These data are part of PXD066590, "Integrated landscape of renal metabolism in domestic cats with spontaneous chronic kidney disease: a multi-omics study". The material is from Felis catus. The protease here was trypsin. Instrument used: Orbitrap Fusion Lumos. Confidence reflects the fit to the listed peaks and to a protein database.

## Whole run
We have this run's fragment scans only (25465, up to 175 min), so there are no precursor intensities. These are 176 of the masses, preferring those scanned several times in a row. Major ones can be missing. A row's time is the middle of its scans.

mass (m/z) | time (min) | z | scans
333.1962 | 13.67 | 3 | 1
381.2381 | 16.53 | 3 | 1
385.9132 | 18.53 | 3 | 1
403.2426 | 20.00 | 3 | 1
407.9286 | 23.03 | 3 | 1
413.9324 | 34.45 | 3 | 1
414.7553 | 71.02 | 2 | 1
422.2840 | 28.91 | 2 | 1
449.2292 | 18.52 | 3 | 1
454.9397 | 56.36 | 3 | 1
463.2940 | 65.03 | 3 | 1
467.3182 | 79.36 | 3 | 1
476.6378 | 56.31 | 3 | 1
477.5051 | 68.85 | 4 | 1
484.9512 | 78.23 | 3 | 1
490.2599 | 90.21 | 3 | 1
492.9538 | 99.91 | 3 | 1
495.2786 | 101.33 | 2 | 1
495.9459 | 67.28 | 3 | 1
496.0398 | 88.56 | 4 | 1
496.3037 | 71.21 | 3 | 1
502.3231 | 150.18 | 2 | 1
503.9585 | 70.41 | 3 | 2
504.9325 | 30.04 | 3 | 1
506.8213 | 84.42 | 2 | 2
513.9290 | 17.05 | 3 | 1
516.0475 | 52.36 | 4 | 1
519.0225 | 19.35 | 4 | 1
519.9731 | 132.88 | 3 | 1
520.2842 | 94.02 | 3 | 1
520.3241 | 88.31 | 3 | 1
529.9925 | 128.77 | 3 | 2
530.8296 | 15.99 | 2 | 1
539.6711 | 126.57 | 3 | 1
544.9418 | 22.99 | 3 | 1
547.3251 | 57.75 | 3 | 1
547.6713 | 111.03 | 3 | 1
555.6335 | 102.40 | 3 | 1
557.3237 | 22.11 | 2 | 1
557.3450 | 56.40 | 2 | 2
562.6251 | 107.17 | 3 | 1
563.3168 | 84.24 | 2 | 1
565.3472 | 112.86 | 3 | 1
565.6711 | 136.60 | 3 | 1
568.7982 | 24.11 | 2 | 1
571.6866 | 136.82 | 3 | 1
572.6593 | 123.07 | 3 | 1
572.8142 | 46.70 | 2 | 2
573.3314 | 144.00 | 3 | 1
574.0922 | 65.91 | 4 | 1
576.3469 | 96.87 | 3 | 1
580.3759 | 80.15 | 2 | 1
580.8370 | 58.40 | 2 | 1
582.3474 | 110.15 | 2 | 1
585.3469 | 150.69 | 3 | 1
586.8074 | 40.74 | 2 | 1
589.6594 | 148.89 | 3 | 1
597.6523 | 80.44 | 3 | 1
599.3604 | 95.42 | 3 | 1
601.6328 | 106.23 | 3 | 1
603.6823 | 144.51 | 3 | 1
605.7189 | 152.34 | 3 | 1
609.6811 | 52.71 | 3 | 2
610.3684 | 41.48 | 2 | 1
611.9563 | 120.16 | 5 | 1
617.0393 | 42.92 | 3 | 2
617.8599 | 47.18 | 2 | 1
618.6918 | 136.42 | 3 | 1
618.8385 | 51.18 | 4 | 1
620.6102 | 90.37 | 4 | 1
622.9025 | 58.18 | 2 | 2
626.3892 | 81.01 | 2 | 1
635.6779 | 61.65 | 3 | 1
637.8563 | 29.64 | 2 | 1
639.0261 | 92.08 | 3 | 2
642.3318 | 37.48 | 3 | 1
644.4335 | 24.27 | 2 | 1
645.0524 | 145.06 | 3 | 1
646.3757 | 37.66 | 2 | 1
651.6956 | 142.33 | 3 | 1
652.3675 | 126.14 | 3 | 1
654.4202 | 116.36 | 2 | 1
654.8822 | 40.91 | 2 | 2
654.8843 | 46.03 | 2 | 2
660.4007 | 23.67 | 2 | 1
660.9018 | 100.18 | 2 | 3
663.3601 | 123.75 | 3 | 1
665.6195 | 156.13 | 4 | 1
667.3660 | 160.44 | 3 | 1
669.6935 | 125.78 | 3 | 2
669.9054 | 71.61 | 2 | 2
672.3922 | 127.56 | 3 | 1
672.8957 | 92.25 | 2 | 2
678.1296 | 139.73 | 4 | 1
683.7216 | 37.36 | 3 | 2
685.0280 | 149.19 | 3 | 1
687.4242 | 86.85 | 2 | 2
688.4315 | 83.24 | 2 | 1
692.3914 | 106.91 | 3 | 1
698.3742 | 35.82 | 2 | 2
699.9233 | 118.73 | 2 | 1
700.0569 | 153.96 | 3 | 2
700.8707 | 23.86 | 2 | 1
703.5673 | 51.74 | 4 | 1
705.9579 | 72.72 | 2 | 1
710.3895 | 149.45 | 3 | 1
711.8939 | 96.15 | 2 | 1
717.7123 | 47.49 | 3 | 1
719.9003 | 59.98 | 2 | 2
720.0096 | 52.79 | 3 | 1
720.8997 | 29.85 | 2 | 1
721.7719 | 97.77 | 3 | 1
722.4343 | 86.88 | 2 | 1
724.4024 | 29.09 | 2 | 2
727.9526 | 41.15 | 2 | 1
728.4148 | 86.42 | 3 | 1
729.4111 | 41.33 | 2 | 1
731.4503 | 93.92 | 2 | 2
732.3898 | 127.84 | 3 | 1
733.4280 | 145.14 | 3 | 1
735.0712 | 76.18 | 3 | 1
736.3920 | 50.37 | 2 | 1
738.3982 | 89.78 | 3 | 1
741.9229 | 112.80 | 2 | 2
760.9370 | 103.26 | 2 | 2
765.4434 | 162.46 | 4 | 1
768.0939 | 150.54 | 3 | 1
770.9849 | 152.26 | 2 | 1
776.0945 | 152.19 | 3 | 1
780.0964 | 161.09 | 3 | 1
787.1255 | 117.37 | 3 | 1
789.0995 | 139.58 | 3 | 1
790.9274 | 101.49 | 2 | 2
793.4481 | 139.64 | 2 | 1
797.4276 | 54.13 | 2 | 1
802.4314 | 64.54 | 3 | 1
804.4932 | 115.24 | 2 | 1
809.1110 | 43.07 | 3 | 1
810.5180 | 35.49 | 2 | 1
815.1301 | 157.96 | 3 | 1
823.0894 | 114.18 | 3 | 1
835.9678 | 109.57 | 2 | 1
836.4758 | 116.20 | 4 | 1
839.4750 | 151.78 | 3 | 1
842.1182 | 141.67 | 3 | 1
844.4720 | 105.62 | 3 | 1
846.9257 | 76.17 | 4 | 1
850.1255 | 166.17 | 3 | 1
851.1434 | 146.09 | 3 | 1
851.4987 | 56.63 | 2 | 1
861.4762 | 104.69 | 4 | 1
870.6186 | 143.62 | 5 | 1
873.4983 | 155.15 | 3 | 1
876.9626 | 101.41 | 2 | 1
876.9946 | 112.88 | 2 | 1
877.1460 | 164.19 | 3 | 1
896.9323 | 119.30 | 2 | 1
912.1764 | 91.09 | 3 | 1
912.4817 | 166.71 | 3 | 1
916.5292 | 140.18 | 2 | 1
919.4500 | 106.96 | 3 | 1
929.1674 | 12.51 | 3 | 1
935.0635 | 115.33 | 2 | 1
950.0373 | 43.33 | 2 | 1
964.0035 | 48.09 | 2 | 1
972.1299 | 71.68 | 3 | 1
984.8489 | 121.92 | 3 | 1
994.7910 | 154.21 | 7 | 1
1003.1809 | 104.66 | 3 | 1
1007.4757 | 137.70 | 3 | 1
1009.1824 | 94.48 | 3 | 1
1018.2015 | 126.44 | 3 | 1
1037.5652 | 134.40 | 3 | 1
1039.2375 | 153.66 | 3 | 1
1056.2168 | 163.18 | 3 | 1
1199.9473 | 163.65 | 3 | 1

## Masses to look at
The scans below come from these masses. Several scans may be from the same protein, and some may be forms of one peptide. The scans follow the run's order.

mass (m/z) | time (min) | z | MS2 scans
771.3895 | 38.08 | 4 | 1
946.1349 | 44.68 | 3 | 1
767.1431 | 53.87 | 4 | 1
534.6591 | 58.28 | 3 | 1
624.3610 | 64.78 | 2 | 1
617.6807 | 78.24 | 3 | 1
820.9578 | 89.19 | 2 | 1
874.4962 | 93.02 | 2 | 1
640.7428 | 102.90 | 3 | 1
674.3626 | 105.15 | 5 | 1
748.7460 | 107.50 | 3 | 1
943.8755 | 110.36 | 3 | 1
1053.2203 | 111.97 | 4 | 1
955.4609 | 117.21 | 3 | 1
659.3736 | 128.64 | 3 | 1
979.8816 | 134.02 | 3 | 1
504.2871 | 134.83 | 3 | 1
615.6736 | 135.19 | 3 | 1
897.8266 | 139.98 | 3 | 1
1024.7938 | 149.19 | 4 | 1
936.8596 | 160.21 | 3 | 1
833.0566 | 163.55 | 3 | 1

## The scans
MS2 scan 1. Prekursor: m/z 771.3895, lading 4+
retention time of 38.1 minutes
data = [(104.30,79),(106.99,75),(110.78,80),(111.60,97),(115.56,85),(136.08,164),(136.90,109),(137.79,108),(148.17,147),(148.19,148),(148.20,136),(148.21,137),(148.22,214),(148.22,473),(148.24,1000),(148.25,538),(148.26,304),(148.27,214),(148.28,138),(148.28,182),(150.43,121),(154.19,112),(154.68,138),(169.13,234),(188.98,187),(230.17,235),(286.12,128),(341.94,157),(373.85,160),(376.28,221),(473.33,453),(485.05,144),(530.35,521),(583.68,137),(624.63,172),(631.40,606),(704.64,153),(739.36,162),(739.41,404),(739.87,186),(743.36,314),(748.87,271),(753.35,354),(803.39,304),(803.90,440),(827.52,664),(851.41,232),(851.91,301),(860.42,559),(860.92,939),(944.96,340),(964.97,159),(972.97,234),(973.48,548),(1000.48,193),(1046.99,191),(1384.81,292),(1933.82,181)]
Ion assignments: 136.08 is immonium Y, 230.17 is intact tag, 376.28 is y1, 473.33 is y2, 530.35 is y3, 631.40 is y4, 739.87 is b12++, 803.90 is b13++, 827.52 is y6, 851.91 is b14-H2O++, 860.42 is y14++, 860.92 is b14++, 944.96 is b16++, 964.97 is b17-NH3++, 973.48 is b17++, 1046.99 is b18++
Top hit: [TMT6plex]-REQGYTPSGTGN[Deamidated]QNPAGM[Oxidation]YPVTGPK[TMT6plex]
Probability correct: 0.40
Could also be: [TMT6plex]-REQGYTPSGTGNQN[Deamidated]PAGM[Oxidation]YPVTGPK[TMT6plex] (confidence 0.25); [TMT6plex]-REQ[Deamidated]GYTPSGTGNQNPAGM[Oxidation]YPVTGPK[TMT6plex] (confidence 0.10); [TMT6plex]-REQGYTPSGTGNQ[Deamidated]NPAGM[Oxidation]YPVTGPK[TMT6plex] (confidence 0.05)
Same sequence; the site is what is uncertain.
From: LIM zinc-binding domain-containing protein (LPP, A0ABI8AAJ6)

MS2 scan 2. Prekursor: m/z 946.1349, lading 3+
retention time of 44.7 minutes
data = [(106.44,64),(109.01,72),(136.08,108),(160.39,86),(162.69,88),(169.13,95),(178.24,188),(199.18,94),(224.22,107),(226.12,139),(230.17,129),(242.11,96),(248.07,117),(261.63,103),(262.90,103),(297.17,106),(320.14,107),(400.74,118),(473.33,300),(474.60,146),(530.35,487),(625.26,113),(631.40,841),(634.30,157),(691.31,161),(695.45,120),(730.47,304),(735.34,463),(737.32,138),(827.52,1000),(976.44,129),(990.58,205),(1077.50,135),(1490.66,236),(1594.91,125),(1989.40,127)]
Ion assignments: 136.08 is immonium Y, 226.12 is internal-PAG, 230.17 is intact tag, 242.11 is internal-PSG, 473.33 is y2, 530.35 is y3, 631.40 is y4, 634.30 is b5, 730.47 is y5, 735.34 is b6, 737.32 is b14-NH3++, 827.52 is y6, 976.44 is b9, 990.58 is y7, 1077.50 is b10, 1490.66 is b14
Top hit: REQGYTPSGTGNQNPAGMYPVTGPK[TMT6plex]
Probability correct: 0.90
From: LIM zinc-binding domain-containing protein (LPP, A0ABI8AAJ6)

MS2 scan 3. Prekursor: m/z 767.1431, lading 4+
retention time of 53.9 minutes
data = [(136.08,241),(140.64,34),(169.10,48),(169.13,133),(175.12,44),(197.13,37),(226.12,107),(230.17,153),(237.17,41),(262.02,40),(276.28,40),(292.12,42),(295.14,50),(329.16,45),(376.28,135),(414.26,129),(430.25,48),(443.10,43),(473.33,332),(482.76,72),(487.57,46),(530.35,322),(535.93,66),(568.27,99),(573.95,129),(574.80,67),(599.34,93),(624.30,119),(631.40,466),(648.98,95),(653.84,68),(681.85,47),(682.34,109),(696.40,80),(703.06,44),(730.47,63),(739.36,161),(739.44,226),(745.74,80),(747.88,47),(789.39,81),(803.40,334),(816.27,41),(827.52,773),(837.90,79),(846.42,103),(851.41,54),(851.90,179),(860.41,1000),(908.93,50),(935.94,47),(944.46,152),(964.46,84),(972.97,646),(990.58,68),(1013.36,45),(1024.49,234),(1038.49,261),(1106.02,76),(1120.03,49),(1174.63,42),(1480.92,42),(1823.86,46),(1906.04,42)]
Relative to scan 2, this peptide measures about 229.16 Da heavier. The peaks in common include that scan's y2, y3, y4, y5, y6 and y7.
Ion assignments: 136.08 is immonium Y, 169.10 is internal-PA, 169.13 is internal-PV-CO, 197.13 is internal-PV, 226.12 is internal-PAG, 230.17 is intact tag, 237.17 is y2++, 376.28 is y1, 414.26 is y6++, 473.33 is y2, 482.76 is b6++, 530.35 is y3, 574.80 is b8++, 631.40 is y4, 653.84 is b10++, 682.34 is b11++, 730.47 is y5, 739.36 is b12++, 803.40 is b13++, 827.52 is y6, 851.41 is b14-H2O++, 851.90 is b14-NH3++, 860.41 is b14++, 908.93 is b15++, 935.94 is b16-NH3++, 944.46 is b16++, 964.46 is b17-NH3++, 972.97 is b17++, 990.58 is y7, 1038.49 is b18++, 1120.03 is b19++
Top hit: [TMT6plex]-REQGYTPSGTGNQNPAGMYPVTGPK[TMT6plex]
Probability correct: 0.99
From: LIM zinc-binding domain-containing protein (LPP, A0ABI8AAJ6)

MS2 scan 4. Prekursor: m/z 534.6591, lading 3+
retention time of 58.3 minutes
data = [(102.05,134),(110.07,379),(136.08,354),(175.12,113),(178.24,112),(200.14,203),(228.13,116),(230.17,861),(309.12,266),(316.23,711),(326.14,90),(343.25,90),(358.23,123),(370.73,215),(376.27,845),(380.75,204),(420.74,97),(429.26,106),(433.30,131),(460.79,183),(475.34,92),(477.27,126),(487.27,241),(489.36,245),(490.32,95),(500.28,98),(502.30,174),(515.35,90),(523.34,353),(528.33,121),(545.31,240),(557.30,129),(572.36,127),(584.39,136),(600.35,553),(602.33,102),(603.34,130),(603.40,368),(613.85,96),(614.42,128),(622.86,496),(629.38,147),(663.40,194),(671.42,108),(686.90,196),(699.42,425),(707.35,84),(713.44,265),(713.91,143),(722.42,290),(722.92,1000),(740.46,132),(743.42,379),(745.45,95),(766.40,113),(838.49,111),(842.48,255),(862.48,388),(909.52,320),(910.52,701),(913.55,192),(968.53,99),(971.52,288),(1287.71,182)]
Ion assignments: 102.05 is immonium E, 230.17 is intact tag, 316.23 is y3++, 358.23 is b1, 376.27 is y1, 380.75 is y4++, 487.27 is b2, 515.35 is y2-NH3, 572.36 is a3, 600.35 is b3, 613.85 is b8++, 614.42 is y3-NH3, 713.44 is b4, 842.48 is b5, 971.52 is b6
Top hit: [TMT6plex]-QELLEEVRK[TMT6plex]
Probability correct: 0.99
From: WH1 domain-containing protein (VASP, A0ABI8AJN7)

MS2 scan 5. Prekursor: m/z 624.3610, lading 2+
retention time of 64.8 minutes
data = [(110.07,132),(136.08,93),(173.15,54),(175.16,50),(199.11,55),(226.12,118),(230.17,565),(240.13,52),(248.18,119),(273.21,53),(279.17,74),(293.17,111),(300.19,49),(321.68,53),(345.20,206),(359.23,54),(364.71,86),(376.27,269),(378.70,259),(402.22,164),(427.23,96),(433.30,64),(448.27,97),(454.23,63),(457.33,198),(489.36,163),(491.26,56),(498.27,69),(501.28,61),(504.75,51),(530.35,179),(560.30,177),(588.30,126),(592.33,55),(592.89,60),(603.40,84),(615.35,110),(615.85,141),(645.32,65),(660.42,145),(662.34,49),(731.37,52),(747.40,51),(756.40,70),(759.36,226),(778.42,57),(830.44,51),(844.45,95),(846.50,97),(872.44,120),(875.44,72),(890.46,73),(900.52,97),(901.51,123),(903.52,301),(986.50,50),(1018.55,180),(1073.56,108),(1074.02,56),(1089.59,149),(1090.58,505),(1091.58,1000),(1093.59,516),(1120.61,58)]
Ion assignments: 230.17 is intact tag, 345.20 is b1, 376.27 is y1, 402.22 is b2, 489.36 is y2, 560.30 is a3, 588.30 is b3, 603.40 is y3, 615.35 is prec-H2O++, 615.85 is prec-NH3++, 645.32 is b4, 660.42 is y4, 731.37 is a5, 759.36 is b5, 844.45 is a6, 846.50 is y5, 872.44 is b6, 903.52 is y6
Top hit: [TMT6plex]-DGWGNLK[TMT6plex]
Probability correct: 0.99
From: medium-chain acyl-CoA ligase (ACSM3, A0ABI7Z0V5)

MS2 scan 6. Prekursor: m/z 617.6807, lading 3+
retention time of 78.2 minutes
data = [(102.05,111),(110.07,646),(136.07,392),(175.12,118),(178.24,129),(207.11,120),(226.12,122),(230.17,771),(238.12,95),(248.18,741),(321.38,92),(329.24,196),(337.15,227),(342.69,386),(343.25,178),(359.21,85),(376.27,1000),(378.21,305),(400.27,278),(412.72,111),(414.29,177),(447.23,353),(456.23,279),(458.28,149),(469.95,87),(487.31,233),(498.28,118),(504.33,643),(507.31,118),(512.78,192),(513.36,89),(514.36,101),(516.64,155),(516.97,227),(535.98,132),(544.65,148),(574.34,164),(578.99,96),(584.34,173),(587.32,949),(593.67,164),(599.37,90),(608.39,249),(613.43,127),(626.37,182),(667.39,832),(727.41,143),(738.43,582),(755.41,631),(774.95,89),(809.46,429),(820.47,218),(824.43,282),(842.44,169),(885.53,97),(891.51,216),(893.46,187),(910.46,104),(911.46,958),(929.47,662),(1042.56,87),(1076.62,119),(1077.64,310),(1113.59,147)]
Ion assignments: 102.05 is immonium E, 136.07 is immonium Y, 230.17 is intact tag, 329.24 is b1, 376.27 is y1, 458.28 is b2, 487.31 is y2-NH3, 504.33 is y2, 587.32 is b3, 667.39 is y3, 727.41 is a5, 738.43 is y4, 755.41 is b5, 809.46 is y5, 824.43 is b6-H2O, 842.44 is b6, 911.46 is b7-H2O, 929.47 is b7, 1042.56 is b8, 1113.59 is b9
Top hit: [TMT6plex]-VEEPASSLAAYQK[TMT6plex]
Probability correct: 0.99
From: Ankyrin 3 (ANK3, A0ABI7YNX8)

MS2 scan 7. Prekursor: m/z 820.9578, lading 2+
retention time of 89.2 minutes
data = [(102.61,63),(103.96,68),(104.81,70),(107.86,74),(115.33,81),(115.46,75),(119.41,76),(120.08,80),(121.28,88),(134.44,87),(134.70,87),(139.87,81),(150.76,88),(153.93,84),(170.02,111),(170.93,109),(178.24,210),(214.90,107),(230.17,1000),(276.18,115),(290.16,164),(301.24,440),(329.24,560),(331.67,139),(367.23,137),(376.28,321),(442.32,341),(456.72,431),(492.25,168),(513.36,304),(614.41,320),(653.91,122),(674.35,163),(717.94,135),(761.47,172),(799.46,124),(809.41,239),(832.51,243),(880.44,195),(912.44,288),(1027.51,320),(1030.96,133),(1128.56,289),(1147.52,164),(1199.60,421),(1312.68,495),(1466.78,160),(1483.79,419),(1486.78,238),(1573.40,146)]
Ion assignments: 120.08 is immonium F, 230.17 is intact tag, 301.24 is a1, 329.24 is b1, 376.28 is y1, 442.32 is b2, 513.36 is b3, 614.41 is b4, 761.47 is b5, 809.41 is y5, 832.51 is b6, 880.44 is y6, 1027.51 is y7, 1128.56 is y8, 1199.60 is y9, 1312.68 is y10
Top hit: [TMT6plex]-VIATFAC[Carbamidomethyl]SGEK[TMT6plex]
Probability correct: 0.99
From: Aldehyde dehydrogenase domain-containing protein (ALDH9A1, A0ABI7W1M2)

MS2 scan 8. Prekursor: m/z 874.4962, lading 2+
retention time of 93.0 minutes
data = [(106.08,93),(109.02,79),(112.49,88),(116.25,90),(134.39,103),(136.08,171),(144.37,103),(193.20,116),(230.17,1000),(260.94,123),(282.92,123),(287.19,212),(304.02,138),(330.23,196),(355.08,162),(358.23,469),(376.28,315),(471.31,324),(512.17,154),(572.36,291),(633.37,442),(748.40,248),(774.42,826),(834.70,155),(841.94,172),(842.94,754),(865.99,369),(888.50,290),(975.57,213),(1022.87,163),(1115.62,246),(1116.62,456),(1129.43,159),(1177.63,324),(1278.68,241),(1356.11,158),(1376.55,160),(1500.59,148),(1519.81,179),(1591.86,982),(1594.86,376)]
Ion assignments: 230.17 is intact tag, 287.19 is b1, 330.23 is a2, 358.23 is b2, 376.28 is y1, 471.31 is b3, 572.36 is b4, 633.37 is y3, 748.40 is y4, 774.42 is b6, 865.99 is prec-NH3++, 1115.62 is b9
Top hit: [TMT6plex]-GALTSDIIDEQK[TMT6plex]
Probability correct: 0.99
From: N-ribosyldihydronicotinamide:quinone dehydrogenase 2 (NQO2, A0ABI7XSZ0)

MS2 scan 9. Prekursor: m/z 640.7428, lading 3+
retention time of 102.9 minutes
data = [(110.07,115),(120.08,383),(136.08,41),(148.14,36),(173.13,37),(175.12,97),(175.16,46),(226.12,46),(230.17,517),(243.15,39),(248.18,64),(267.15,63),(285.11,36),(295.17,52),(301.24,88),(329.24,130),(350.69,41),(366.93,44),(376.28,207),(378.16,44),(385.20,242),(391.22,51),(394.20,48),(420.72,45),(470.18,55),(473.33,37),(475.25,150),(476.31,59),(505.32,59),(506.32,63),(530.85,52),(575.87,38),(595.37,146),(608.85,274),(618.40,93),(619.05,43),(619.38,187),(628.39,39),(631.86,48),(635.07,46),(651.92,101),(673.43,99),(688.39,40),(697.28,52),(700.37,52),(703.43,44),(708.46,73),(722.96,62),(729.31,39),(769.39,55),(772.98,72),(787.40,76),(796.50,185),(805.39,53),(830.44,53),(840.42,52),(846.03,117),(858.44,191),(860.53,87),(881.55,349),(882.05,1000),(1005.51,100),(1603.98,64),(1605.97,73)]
Ion assignments: 120.08 is immonium F, 230.17 is intact tag, 301.24 is a1, 329.24 is b1, 376.28 is y1, 476.31 is b2, 505.32 is y2, 530.85 is b5++, 595.37 is b6++, 618.40 is y3, 635.07 is prec-NH3+++, 651.92 is b7++, 673.43 is y7++, 703.43 is b4, 708.46 is b8++, 722.96 is y8++, 772.98 is b9++, 796.50 is y9++, 860.53 is y5
Top hit: [TMT6plex]-VFVQK[TMT6plex]EILEK[TMT6plex]
Probability correct: 0.99
From: Aldehyde dehydrogenase domain-containing protein (ALDH9A1, A0ABI7W1M2)

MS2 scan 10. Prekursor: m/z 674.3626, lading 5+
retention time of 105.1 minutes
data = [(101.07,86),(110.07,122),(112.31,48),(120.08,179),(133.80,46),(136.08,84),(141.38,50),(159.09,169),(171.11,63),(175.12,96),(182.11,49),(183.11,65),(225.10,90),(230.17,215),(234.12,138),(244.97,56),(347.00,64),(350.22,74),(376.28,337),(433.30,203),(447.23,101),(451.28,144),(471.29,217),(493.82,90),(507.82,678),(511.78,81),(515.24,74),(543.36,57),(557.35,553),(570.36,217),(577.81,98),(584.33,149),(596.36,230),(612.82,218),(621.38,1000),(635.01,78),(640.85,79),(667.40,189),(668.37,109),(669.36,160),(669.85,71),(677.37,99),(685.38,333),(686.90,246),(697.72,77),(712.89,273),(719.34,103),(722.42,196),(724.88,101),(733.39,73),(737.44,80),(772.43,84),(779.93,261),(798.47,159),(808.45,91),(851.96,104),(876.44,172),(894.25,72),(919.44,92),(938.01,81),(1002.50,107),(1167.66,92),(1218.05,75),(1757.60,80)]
Ion assignments: 101.07 is immonium Q, 110.07 is immonium H, 225.10 is internal-SH, 230.17 is intact tag, 376.28 is y1, 451.28 is b4++, 507.82 is b5++, 511.78 is y7++, 557.35 is b6++, 570.36 is y3, 612.82 is y9++, 621.38 is b7++, 669.36 is y10++, 685.38 is y4, 686.90 is b8++, 722.42 is b9++, 724.88 is y11-NH3++, 733.39 is y11++, 779.93 is b10++, 798.47 is y5, 808.45 is b11++, 851.96 is b12++
Top hit: [TMT6plex]-K[TMT6plex]ENALVQMADGSQAQLAMSHLN[Deamidated]GHK[TMT6plex] picked at isotope +1
Probability correct: 0.90
From: Polypyrimidine tract-binding protein 1 (PTBP1, A0ABI8A651)

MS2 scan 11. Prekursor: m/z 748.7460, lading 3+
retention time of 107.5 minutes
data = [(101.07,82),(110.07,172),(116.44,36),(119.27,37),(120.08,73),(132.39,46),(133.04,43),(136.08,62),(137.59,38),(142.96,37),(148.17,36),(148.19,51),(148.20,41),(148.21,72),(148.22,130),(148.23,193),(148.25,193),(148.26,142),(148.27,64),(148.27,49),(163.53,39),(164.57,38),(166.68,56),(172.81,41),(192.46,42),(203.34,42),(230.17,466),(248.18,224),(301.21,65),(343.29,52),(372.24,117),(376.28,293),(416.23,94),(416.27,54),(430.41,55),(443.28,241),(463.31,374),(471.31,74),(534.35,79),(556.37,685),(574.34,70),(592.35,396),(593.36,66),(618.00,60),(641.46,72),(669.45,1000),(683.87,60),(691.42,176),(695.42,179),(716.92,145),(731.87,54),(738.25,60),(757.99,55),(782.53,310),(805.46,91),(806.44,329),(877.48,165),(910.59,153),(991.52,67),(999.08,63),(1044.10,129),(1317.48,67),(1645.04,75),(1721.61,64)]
Ion assignments: 101.07 is immonium Q, 230.17 is intact tag, 301.21 is b1, 372.24 is b2, 376.28 is y1, 443.28 is b3, 463.31 is y2, 556.37 is b4, 574.34 is y3-H2O, 592.35 is y3, 641.46 is a5, 669.45 is b5, 691.42 is y4, 782.53 is b6, 806.44 is y5, 877.48 is y6, 910.59 is b7, 991.52 is y7
Top hit: [TMT6plex]-AAALLLQNDNNADVESK[TMT6plex]
Probability correct: 0.99
From: Ankyrin 3 (ANK3, A0ABI7YNX8)

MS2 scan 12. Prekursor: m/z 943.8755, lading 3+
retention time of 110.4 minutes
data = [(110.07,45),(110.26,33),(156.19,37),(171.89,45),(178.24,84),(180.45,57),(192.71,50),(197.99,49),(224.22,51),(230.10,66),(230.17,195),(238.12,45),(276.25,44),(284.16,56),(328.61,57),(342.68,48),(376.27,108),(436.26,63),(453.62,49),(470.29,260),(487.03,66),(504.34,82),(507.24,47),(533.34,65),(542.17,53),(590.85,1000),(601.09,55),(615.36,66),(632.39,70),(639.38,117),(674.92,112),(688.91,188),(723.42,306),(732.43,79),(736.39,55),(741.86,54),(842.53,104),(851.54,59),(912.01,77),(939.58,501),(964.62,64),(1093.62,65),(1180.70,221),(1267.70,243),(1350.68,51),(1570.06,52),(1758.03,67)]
Ion assignments: 230.17 is intact tag, 284.16 is internal-PVS, 376.27 is y1, 436.26 is internal-PPLQ, 470.29 is y6++, 504.34 is y2, 533.34 is b5++, 590.85 is b6++, 615.36 is y3-NH3, 632.39 is y3, 639.38 is b7++, 688.91 is b8++, 723.42 is b9-H2O++, 732.43 is b9++, 842.53 is y5, 851.54 is b3, 939.58 is y6, 964.62 is b4, 1180.70 is b6, 1267.70 is y9
Top hit: [TMT6plex]-K[TMT6plex]TYITDPVSVPC[Carbamidomethyl]APPLQQK[TMT6plex]
Probability correct: 0.99
From: LIM zinc-binding domain-containing protein (LPP, A0ABI8AAJ6)

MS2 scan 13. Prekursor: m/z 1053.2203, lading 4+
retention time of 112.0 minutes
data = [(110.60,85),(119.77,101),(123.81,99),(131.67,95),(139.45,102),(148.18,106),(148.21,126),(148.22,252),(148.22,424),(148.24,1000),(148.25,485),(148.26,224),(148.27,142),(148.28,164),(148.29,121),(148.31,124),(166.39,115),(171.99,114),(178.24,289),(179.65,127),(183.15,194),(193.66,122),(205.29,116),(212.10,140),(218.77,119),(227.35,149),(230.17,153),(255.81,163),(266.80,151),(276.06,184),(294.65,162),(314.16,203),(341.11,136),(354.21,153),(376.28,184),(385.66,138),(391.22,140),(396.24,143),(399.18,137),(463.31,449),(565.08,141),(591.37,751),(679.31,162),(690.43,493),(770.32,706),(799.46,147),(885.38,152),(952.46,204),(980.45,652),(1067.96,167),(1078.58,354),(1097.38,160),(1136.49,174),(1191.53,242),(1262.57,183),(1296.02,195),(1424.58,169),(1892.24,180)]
Ion assignments: none made
Top hit: unidentified

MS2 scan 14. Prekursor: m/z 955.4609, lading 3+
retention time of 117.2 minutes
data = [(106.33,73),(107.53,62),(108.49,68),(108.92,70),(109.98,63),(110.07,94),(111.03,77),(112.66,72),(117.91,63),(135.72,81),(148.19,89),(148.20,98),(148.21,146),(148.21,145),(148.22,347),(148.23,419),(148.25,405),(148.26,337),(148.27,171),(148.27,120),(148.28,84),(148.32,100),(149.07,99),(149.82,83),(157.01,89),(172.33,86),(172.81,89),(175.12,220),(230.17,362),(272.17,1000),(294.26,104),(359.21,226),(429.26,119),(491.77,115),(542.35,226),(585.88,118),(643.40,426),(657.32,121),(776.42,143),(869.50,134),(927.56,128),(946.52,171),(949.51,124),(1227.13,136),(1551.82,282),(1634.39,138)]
Ion assignments: 110.07 is immonium H, 175.12 is y1, 230.17 is intact tag, 272.17 is y2, 429.26 is b2, 542.35 is b3, 643.40 is b4, 869.50 is b6
Top hit: [TMT6plex]-QALTPEQVQFC[Carbamidomethyl]ASHMQEYVDPR picked at isotope +1
Probability correct: 0.75
From: Spectrin alpha, erythrocytic 1 (SPTA1, A0ABI7X200), if the peptide is right

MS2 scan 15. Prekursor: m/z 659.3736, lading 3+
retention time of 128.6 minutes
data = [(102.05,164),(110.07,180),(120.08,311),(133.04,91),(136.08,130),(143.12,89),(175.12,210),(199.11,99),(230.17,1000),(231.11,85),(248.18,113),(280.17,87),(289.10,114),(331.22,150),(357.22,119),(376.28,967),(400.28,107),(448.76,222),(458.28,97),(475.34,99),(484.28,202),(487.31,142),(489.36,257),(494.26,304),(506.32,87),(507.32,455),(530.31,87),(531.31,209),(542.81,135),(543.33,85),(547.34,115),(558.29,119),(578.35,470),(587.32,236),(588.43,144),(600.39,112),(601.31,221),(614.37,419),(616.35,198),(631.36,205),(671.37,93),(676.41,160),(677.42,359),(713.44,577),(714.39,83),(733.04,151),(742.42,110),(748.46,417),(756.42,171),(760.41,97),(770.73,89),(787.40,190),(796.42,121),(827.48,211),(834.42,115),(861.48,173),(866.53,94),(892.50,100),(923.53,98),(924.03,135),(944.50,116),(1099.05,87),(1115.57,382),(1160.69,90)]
Ion assignments: 133.04 is immonium C(cam), 230.17 is intact tag, 289.10 is internal-C[Carbamidomethyl]AG, 376.28 is y1, 507.32 is y2, 543.33 is b3, 578.35 is y3, 614.37 is b4, 677.42 is y4, 713.44 is b5, 748.46 is y5, 827.48 is b6, 1115.57 is b9
Top hit: [TMT6plex]-VDVAVNC[Carbamidomethyl]AGIAVAMK[TMT6plex]
Probability correct: 0.99
From: Ketoreductase domain-containing protein (HSD17B10, A0ABI7W894)

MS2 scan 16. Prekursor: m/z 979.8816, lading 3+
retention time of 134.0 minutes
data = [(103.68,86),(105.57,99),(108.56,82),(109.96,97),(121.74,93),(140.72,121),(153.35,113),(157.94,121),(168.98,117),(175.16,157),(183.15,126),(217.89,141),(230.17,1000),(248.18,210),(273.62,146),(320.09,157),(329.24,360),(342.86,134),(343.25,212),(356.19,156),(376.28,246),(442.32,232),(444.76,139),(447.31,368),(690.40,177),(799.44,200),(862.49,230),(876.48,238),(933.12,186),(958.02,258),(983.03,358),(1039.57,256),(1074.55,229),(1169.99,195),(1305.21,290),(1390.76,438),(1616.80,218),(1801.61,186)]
Compared with scan 7, this peptide measures about 1296.72 Da heavier. Recurring here: scan 7's b1, b2 and y1.
Ion assignments: 230.17 is intact tag, 329.24 is b1, 376.28 is y1, 442.32 is b2, 447.31 is y2, 690.40 is y4, 876.48 is b12++, 983.03 is b14++, 1039.57 is b15++, 1305.21 is y20++
Top hit: [TMT6plex]-VIATFAC[Carbamidomethyl]SGEK[TMT6plex]EVNLAVQDAK[TMT6plex]
Probability correct: 0.90
From: Aldehyde dehydrogenase domain-containing protein (ALDH9A1, A0ABI7W1M2)

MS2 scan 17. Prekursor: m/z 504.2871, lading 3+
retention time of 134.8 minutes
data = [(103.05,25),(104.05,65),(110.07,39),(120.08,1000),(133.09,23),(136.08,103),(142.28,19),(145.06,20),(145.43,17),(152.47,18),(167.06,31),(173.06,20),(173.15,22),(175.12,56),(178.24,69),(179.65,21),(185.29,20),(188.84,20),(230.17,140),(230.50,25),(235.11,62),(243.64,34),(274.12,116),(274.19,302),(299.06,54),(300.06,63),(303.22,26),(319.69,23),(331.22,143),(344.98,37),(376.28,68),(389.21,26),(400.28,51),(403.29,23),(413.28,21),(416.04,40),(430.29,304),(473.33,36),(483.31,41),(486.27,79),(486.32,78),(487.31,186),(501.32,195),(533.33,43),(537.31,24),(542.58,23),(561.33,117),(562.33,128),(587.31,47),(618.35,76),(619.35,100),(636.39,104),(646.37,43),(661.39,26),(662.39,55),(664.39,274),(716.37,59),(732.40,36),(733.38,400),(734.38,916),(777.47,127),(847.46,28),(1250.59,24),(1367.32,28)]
Ion assignments: 120.08 is immonium F, 136.08 is immonium Y, 175.12 is y1, 230.17 is intact tag, 243.64 is y4++, 274.19 is y2, 389.21 is y3, 400.28 is b2, 473.33 is a3, 483.31 is b3-H2O, 486.27 is y4, 501.32 is b3, 587.31 is y5, 636.39 is a4, 646.37 is b4-H2O, 664.39 is b4, 716.37 is y6-H2O, 734.38 is y6, 777.47 is b5, 847.46 is y7
Top hit: [TMT6plex]-GLTYLFTPDVR
Probability correct: 0.99
From: Transporter (SLC6A18, A0ABI7VSZ6)

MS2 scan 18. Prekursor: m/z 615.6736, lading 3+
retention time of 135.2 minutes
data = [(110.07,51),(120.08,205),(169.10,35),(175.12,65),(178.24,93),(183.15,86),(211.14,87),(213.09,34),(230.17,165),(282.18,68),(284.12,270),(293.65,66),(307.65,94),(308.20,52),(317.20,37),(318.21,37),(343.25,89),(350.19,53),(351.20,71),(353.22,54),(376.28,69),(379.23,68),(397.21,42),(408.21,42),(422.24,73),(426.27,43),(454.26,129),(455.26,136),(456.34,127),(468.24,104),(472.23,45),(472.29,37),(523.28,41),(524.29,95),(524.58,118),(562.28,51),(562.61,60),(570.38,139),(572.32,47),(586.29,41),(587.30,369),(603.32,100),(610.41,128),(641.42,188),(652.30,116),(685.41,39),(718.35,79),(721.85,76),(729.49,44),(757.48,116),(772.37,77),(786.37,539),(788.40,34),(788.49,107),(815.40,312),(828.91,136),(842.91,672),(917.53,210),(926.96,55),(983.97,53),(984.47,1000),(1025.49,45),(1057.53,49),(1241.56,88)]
Ion assignments: 120.08 is immonium F, 175.12 is y1, 230.17 is intact tag, 293.65 is y5-NH3++, 343.25 is b1, 408.21 is y7++, 456.34 is b2, 570.38 is b3, 586.29 is y5-NH3, 603.32 is y5, 641.42 is b4, 718.35 is y6, 788.49 is b5, 815.40 is y7, 917.53 is b6, 1057.53 is y9
Top hit: [TMT6plex]-LINAFELPDQSVNR
Probability correct: 0.99
From: Transporter (SLC6A18, A0ABI7VSZ6)

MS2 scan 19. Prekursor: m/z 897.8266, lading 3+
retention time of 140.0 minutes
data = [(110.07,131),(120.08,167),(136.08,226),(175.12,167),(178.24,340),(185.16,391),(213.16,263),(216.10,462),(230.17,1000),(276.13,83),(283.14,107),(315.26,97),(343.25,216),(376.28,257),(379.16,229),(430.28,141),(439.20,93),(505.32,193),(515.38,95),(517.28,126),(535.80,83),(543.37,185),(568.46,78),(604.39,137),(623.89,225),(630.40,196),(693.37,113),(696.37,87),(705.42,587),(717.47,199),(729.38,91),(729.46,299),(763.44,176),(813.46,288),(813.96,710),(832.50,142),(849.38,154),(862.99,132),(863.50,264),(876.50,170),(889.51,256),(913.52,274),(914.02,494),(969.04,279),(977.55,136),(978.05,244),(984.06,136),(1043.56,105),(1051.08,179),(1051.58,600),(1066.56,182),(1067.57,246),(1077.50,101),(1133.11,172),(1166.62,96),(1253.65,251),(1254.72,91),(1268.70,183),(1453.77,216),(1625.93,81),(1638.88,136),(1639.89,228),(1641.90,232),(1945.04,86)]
Ion assignments: none made
Top hit: none found

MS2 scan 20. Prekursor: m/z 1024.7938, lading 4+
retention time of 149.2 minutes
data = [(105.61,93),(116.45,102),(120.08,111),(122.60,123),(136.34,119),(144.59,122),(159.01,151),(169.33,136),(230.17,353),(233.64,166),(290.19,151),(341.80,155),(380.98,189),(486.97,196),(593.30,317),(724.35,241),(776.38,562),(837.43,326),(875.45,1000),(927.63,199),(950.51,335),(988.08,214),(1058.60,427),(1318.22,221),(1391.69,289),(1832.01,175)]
Ion assignments: 120.08 is immonium F, 230.17 is intact tag, 593.30 is y5, 724.35 is y6, 776.38 is b5, 837.43 is y7, 875.45 is b6, 927.63 is internal-PVLFLK[TMT6plex], 950.51 is y8, 1391.69 is y13
Top hit: [TMT6plex]-EMQSAVPSEPVLFLK[TMT6plex]PSTAYAPEGSAILMPAYSR
Probability correct: 0.60
From: Oxaloacetate tautomerase FAHD1, mitochondrial (FAHD1, A0ABI7WB50), if the peptide is right

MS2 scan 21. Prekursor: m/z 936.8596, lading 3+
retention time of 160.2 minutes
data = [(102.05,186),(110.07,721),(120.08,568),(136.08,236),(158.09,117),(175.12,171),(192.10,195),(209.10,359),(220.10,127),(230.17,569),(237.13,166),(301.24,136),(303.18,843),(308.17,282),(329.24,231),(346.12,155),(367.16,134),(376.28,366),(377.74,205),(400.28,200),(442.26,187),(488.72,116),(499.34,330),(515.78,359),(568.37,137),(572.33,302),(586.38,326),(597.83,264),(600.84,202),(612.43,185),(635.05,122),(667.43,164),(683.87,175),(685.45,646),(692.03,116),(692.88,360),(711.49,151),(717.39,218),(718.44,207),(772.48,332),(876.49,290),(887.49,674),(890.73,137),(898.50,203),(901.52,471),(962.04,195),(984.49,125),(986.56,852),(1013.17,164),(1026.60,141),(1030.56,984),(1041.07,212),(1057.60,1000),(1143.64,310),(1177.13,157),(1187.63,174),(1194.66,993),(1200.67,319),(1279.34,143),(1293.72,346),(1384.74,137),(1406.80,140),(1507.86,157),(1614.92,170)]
Ion assignments: 102.05 is immonium E, 110.07 is immonium H, 158.09 is y1-NH3, 175.12 is y1, 209.10 is internal-HA, 230.17 is intact tag, 237.13 is internal-VH, 301.24 is a1, 303.18 is y3, 308.17 is internal-VHA, 329.24 is b1, 346.12 is internal-SEE, 400.28 is b2, 499.34 is b3, 568.37 is b4-H2O, 586.38 is b4, 597.83 is y12++, 667.43 is b5-H2O, 685.45 is b5, 717.39 is y7, 772.48 is b6, 876.49 is b15++, 887.49 is y9, 901.52 is b7, 986.56 is y10, 1030.56 is b8, 1057.60 is y11, 1143.64 is b9, 1194.66 is y12, 1200.67 is b10, 1293.72 is y13, 1507.86 is y15, 1614.92 is b14
Top hit: [TMT6plex]-VAVSVSEELGTTLVHAVAVTVVDGAR
Probability correct: 0.99
From: A kinase-anchoring proteins AKAP-5 and AKAP-12 calmodulin (CaM)-binding domain-containing protein (AKAP12, A0ABI7Y1Y1)

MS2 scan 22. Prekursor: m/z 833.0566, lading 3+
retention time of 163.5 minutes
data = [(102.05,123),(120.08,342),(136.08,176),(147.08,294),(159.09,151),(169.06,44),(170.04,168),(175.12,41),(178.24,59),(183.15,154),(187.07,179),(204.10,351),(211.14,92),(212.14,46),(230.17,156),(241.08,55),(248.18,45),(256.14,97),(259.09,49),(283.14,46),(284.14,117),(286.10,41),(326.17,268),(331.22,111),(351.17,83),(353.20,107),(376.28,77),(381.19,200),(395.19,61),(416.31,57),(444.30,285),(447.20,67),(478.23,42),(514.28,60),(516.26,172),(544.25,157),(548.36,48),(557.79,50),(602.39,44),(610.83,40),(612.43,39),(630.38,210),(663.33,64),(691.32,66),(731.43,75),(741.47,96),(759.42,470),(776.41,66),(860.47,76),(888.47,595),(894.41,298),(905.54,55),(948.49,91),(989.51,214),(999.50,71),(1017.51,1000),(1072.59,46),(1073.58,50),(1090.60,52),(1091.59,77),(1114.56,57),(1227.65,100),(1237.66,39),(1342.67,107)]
Ion assignments: 102.05 is immonium E, 120.08 is immonium F, 136.08 is immonium Y, 147.08 is y1, 159.09 is immonium W, 183.15 is internal-PI-CO, 187.07 is y2-NH3, 204.10 is y2, 211.14 is internal-PI, 230.17 is intact tag, 241.08 is internal-EE-H2O, 256.14 is internal-PW-CO, 259.09 is internal-EE, 284.14 is internal-PW, 326.17 is internal-PID, 331.22 is b1, 351.17 is y3, 381.19 is internal-PPW, 416.31 is a2, 444.30 is b2, 447.20 is internal-PWY, 544.25 is internal-PPWY, 602.39 is a3, 630.38 is b3, 691.32 is internal-PPWYF, 731.43 is a4, 759.42 is b4, 860.47 is a5, 888.47 is b5, 894.41 is y7, 989.51 is a6, 999.50 is b6-H2O, 1017.51 is b6, 1114.56 is b7, 1227.65 is b8, 1342.67 is b9
Top hit: [TMT6plex]-TIWEEEPIDC[Carbamidomethyl]TPPWYFGQ
Probability correct: 0.99
From: N-ribosyldihydronicotinamide:quinone dehydrogenase 2 (NQO2, A0ABI7XSZ0)

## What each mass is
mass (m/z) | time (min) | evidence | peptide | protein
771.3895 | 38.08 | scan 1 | [TMT6plex]-REQGYTPSGTGN[Deamidated]QNPAGM[Oxidation]YPVTGPK[TMT6plex] (site uncertain) | LPP
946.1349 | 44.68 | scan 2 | REQGYTPSGTGNQNPAGMYPVTGPK[TMT6plex] | LPP
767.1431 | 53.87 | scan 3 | [TMT6plex]-REQGYTPSGTGNQNPAGMYPVTGPK[TMT6plex] | LPP
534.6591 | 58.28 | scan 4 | [TMT6plex]-QELLEEVRK[TMT6plex] | VASP
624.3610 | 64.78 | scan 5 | [TMT6plex]-DGWGNLK[TMT6plex] | ACSM3
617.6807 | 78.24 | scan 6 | [TMT6plex]-VEEPASSLAAYQK[TMT6plex] | ANK3
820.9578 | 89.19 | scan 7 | [TMT6plex]-VIATFAC[Carbamidomethyl]SGEK[TMT6plex] | ALDH9A1
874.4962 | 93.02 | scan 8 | [TMT6plex]-GALTSDIIDEQK[TMT6plex] | NQO2
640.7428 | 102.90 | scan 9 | [TMT6plex]-VFVQK[TMT6plex]EILEK[TMT6plex] | ALDH9A1
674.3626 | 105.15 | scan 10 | [TMT6plex]-K[TMT6plex]ENALVQMADGSQAQLAMSHLN[Deamidated]GHK[TMT6plex] picked at isotope +1 | PTBP1
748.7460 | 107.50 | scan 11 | [TMT6plex]-AAALLLQNDNNADVESK[TMT6plex] | ANK3
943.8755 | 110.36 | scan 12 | [TMT6plex]-K[TMT6plex]TYITDPVSVPC[Carbamidomethyl]APPLQQK[TMT6plex] | LPP
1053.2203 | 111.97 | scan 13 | no label | -
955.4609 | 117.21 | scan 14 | [TMT6plex]-QALTPEQVQFC[Carbamidomethyl]ASHMQEYVDPR picked at isotope +1 (uncertain) | SPTA1, if the peptide is right
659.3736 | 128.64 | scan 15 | [TMT6plex]-VDVAVNC[Carbamidomethyl]AGIAVAMK[TMT6plex] | HSD17B10
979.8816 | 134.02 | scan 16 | [TMT6plex]-VIATFAC[Carbamidomethyl]SGEK[TMT6plex]EVNLAVQDAK[TMT6plex] | ALDH9A1
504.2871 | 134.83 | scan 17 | [TMT6plex]-GLTYLFTPDVR | SLC6A18
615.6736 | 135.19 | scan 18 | [TMT6plex]-LINAFELPDQSVNR | SLC6A18
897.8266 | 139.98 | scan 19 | no label | -
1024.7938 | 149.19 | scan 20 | [TMT6plex]-EMQSAVPSEPVLFLK[TMT6plex]PSTAYAPEGSAILMPAYSR (uncertain) | FAHD1, if the peptide is right
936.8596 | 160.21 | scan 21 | [TMT6plex]-VAVSVSEELGTTLVHAVAVTVVDGAR | AKAP12
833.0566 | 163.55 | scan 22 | [TMT6plex]-TIWEEEPIDC[Carbamidomethyl]TPPWYFGQ | NQO2

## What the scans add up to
- Scans 1, 2, 3 and 12: 2 peptides of LIM zinc-binding domain-containing protein (LPP, A0ABI8AAJ6). These scans cover residues 353-396 of its 637 residues.
- Scans 6 and 11: 2 peptides of Ankyrin 3 (ANK3, A0ABI7YNX8). These scans cover residues 200-216 and 1764-1776 of its 1849 residues.
- Scans 7, 9 and 16: 3 peptides of Aldehyde dehydrogenase domain-containing protein (ALDH9A1, A0ABI7W1M2). These scans cover residues 63-83 and 318-327 of its 518 residues.
- Scans 8 and 22: 2 peptides of N-ribosyldihydronicotinamide:quinone dehydrogenase 2 (NQO2, A0ABI7XSZ0). These scans cover residues 79-90 and 214-231 of its 231 residues.
- Scans 17 and 18: 2 peptides of Transporter (SLC6A18, A0ABI7VSZ6). These scans cover residues 236-246 and 330-343 of its 609 residues.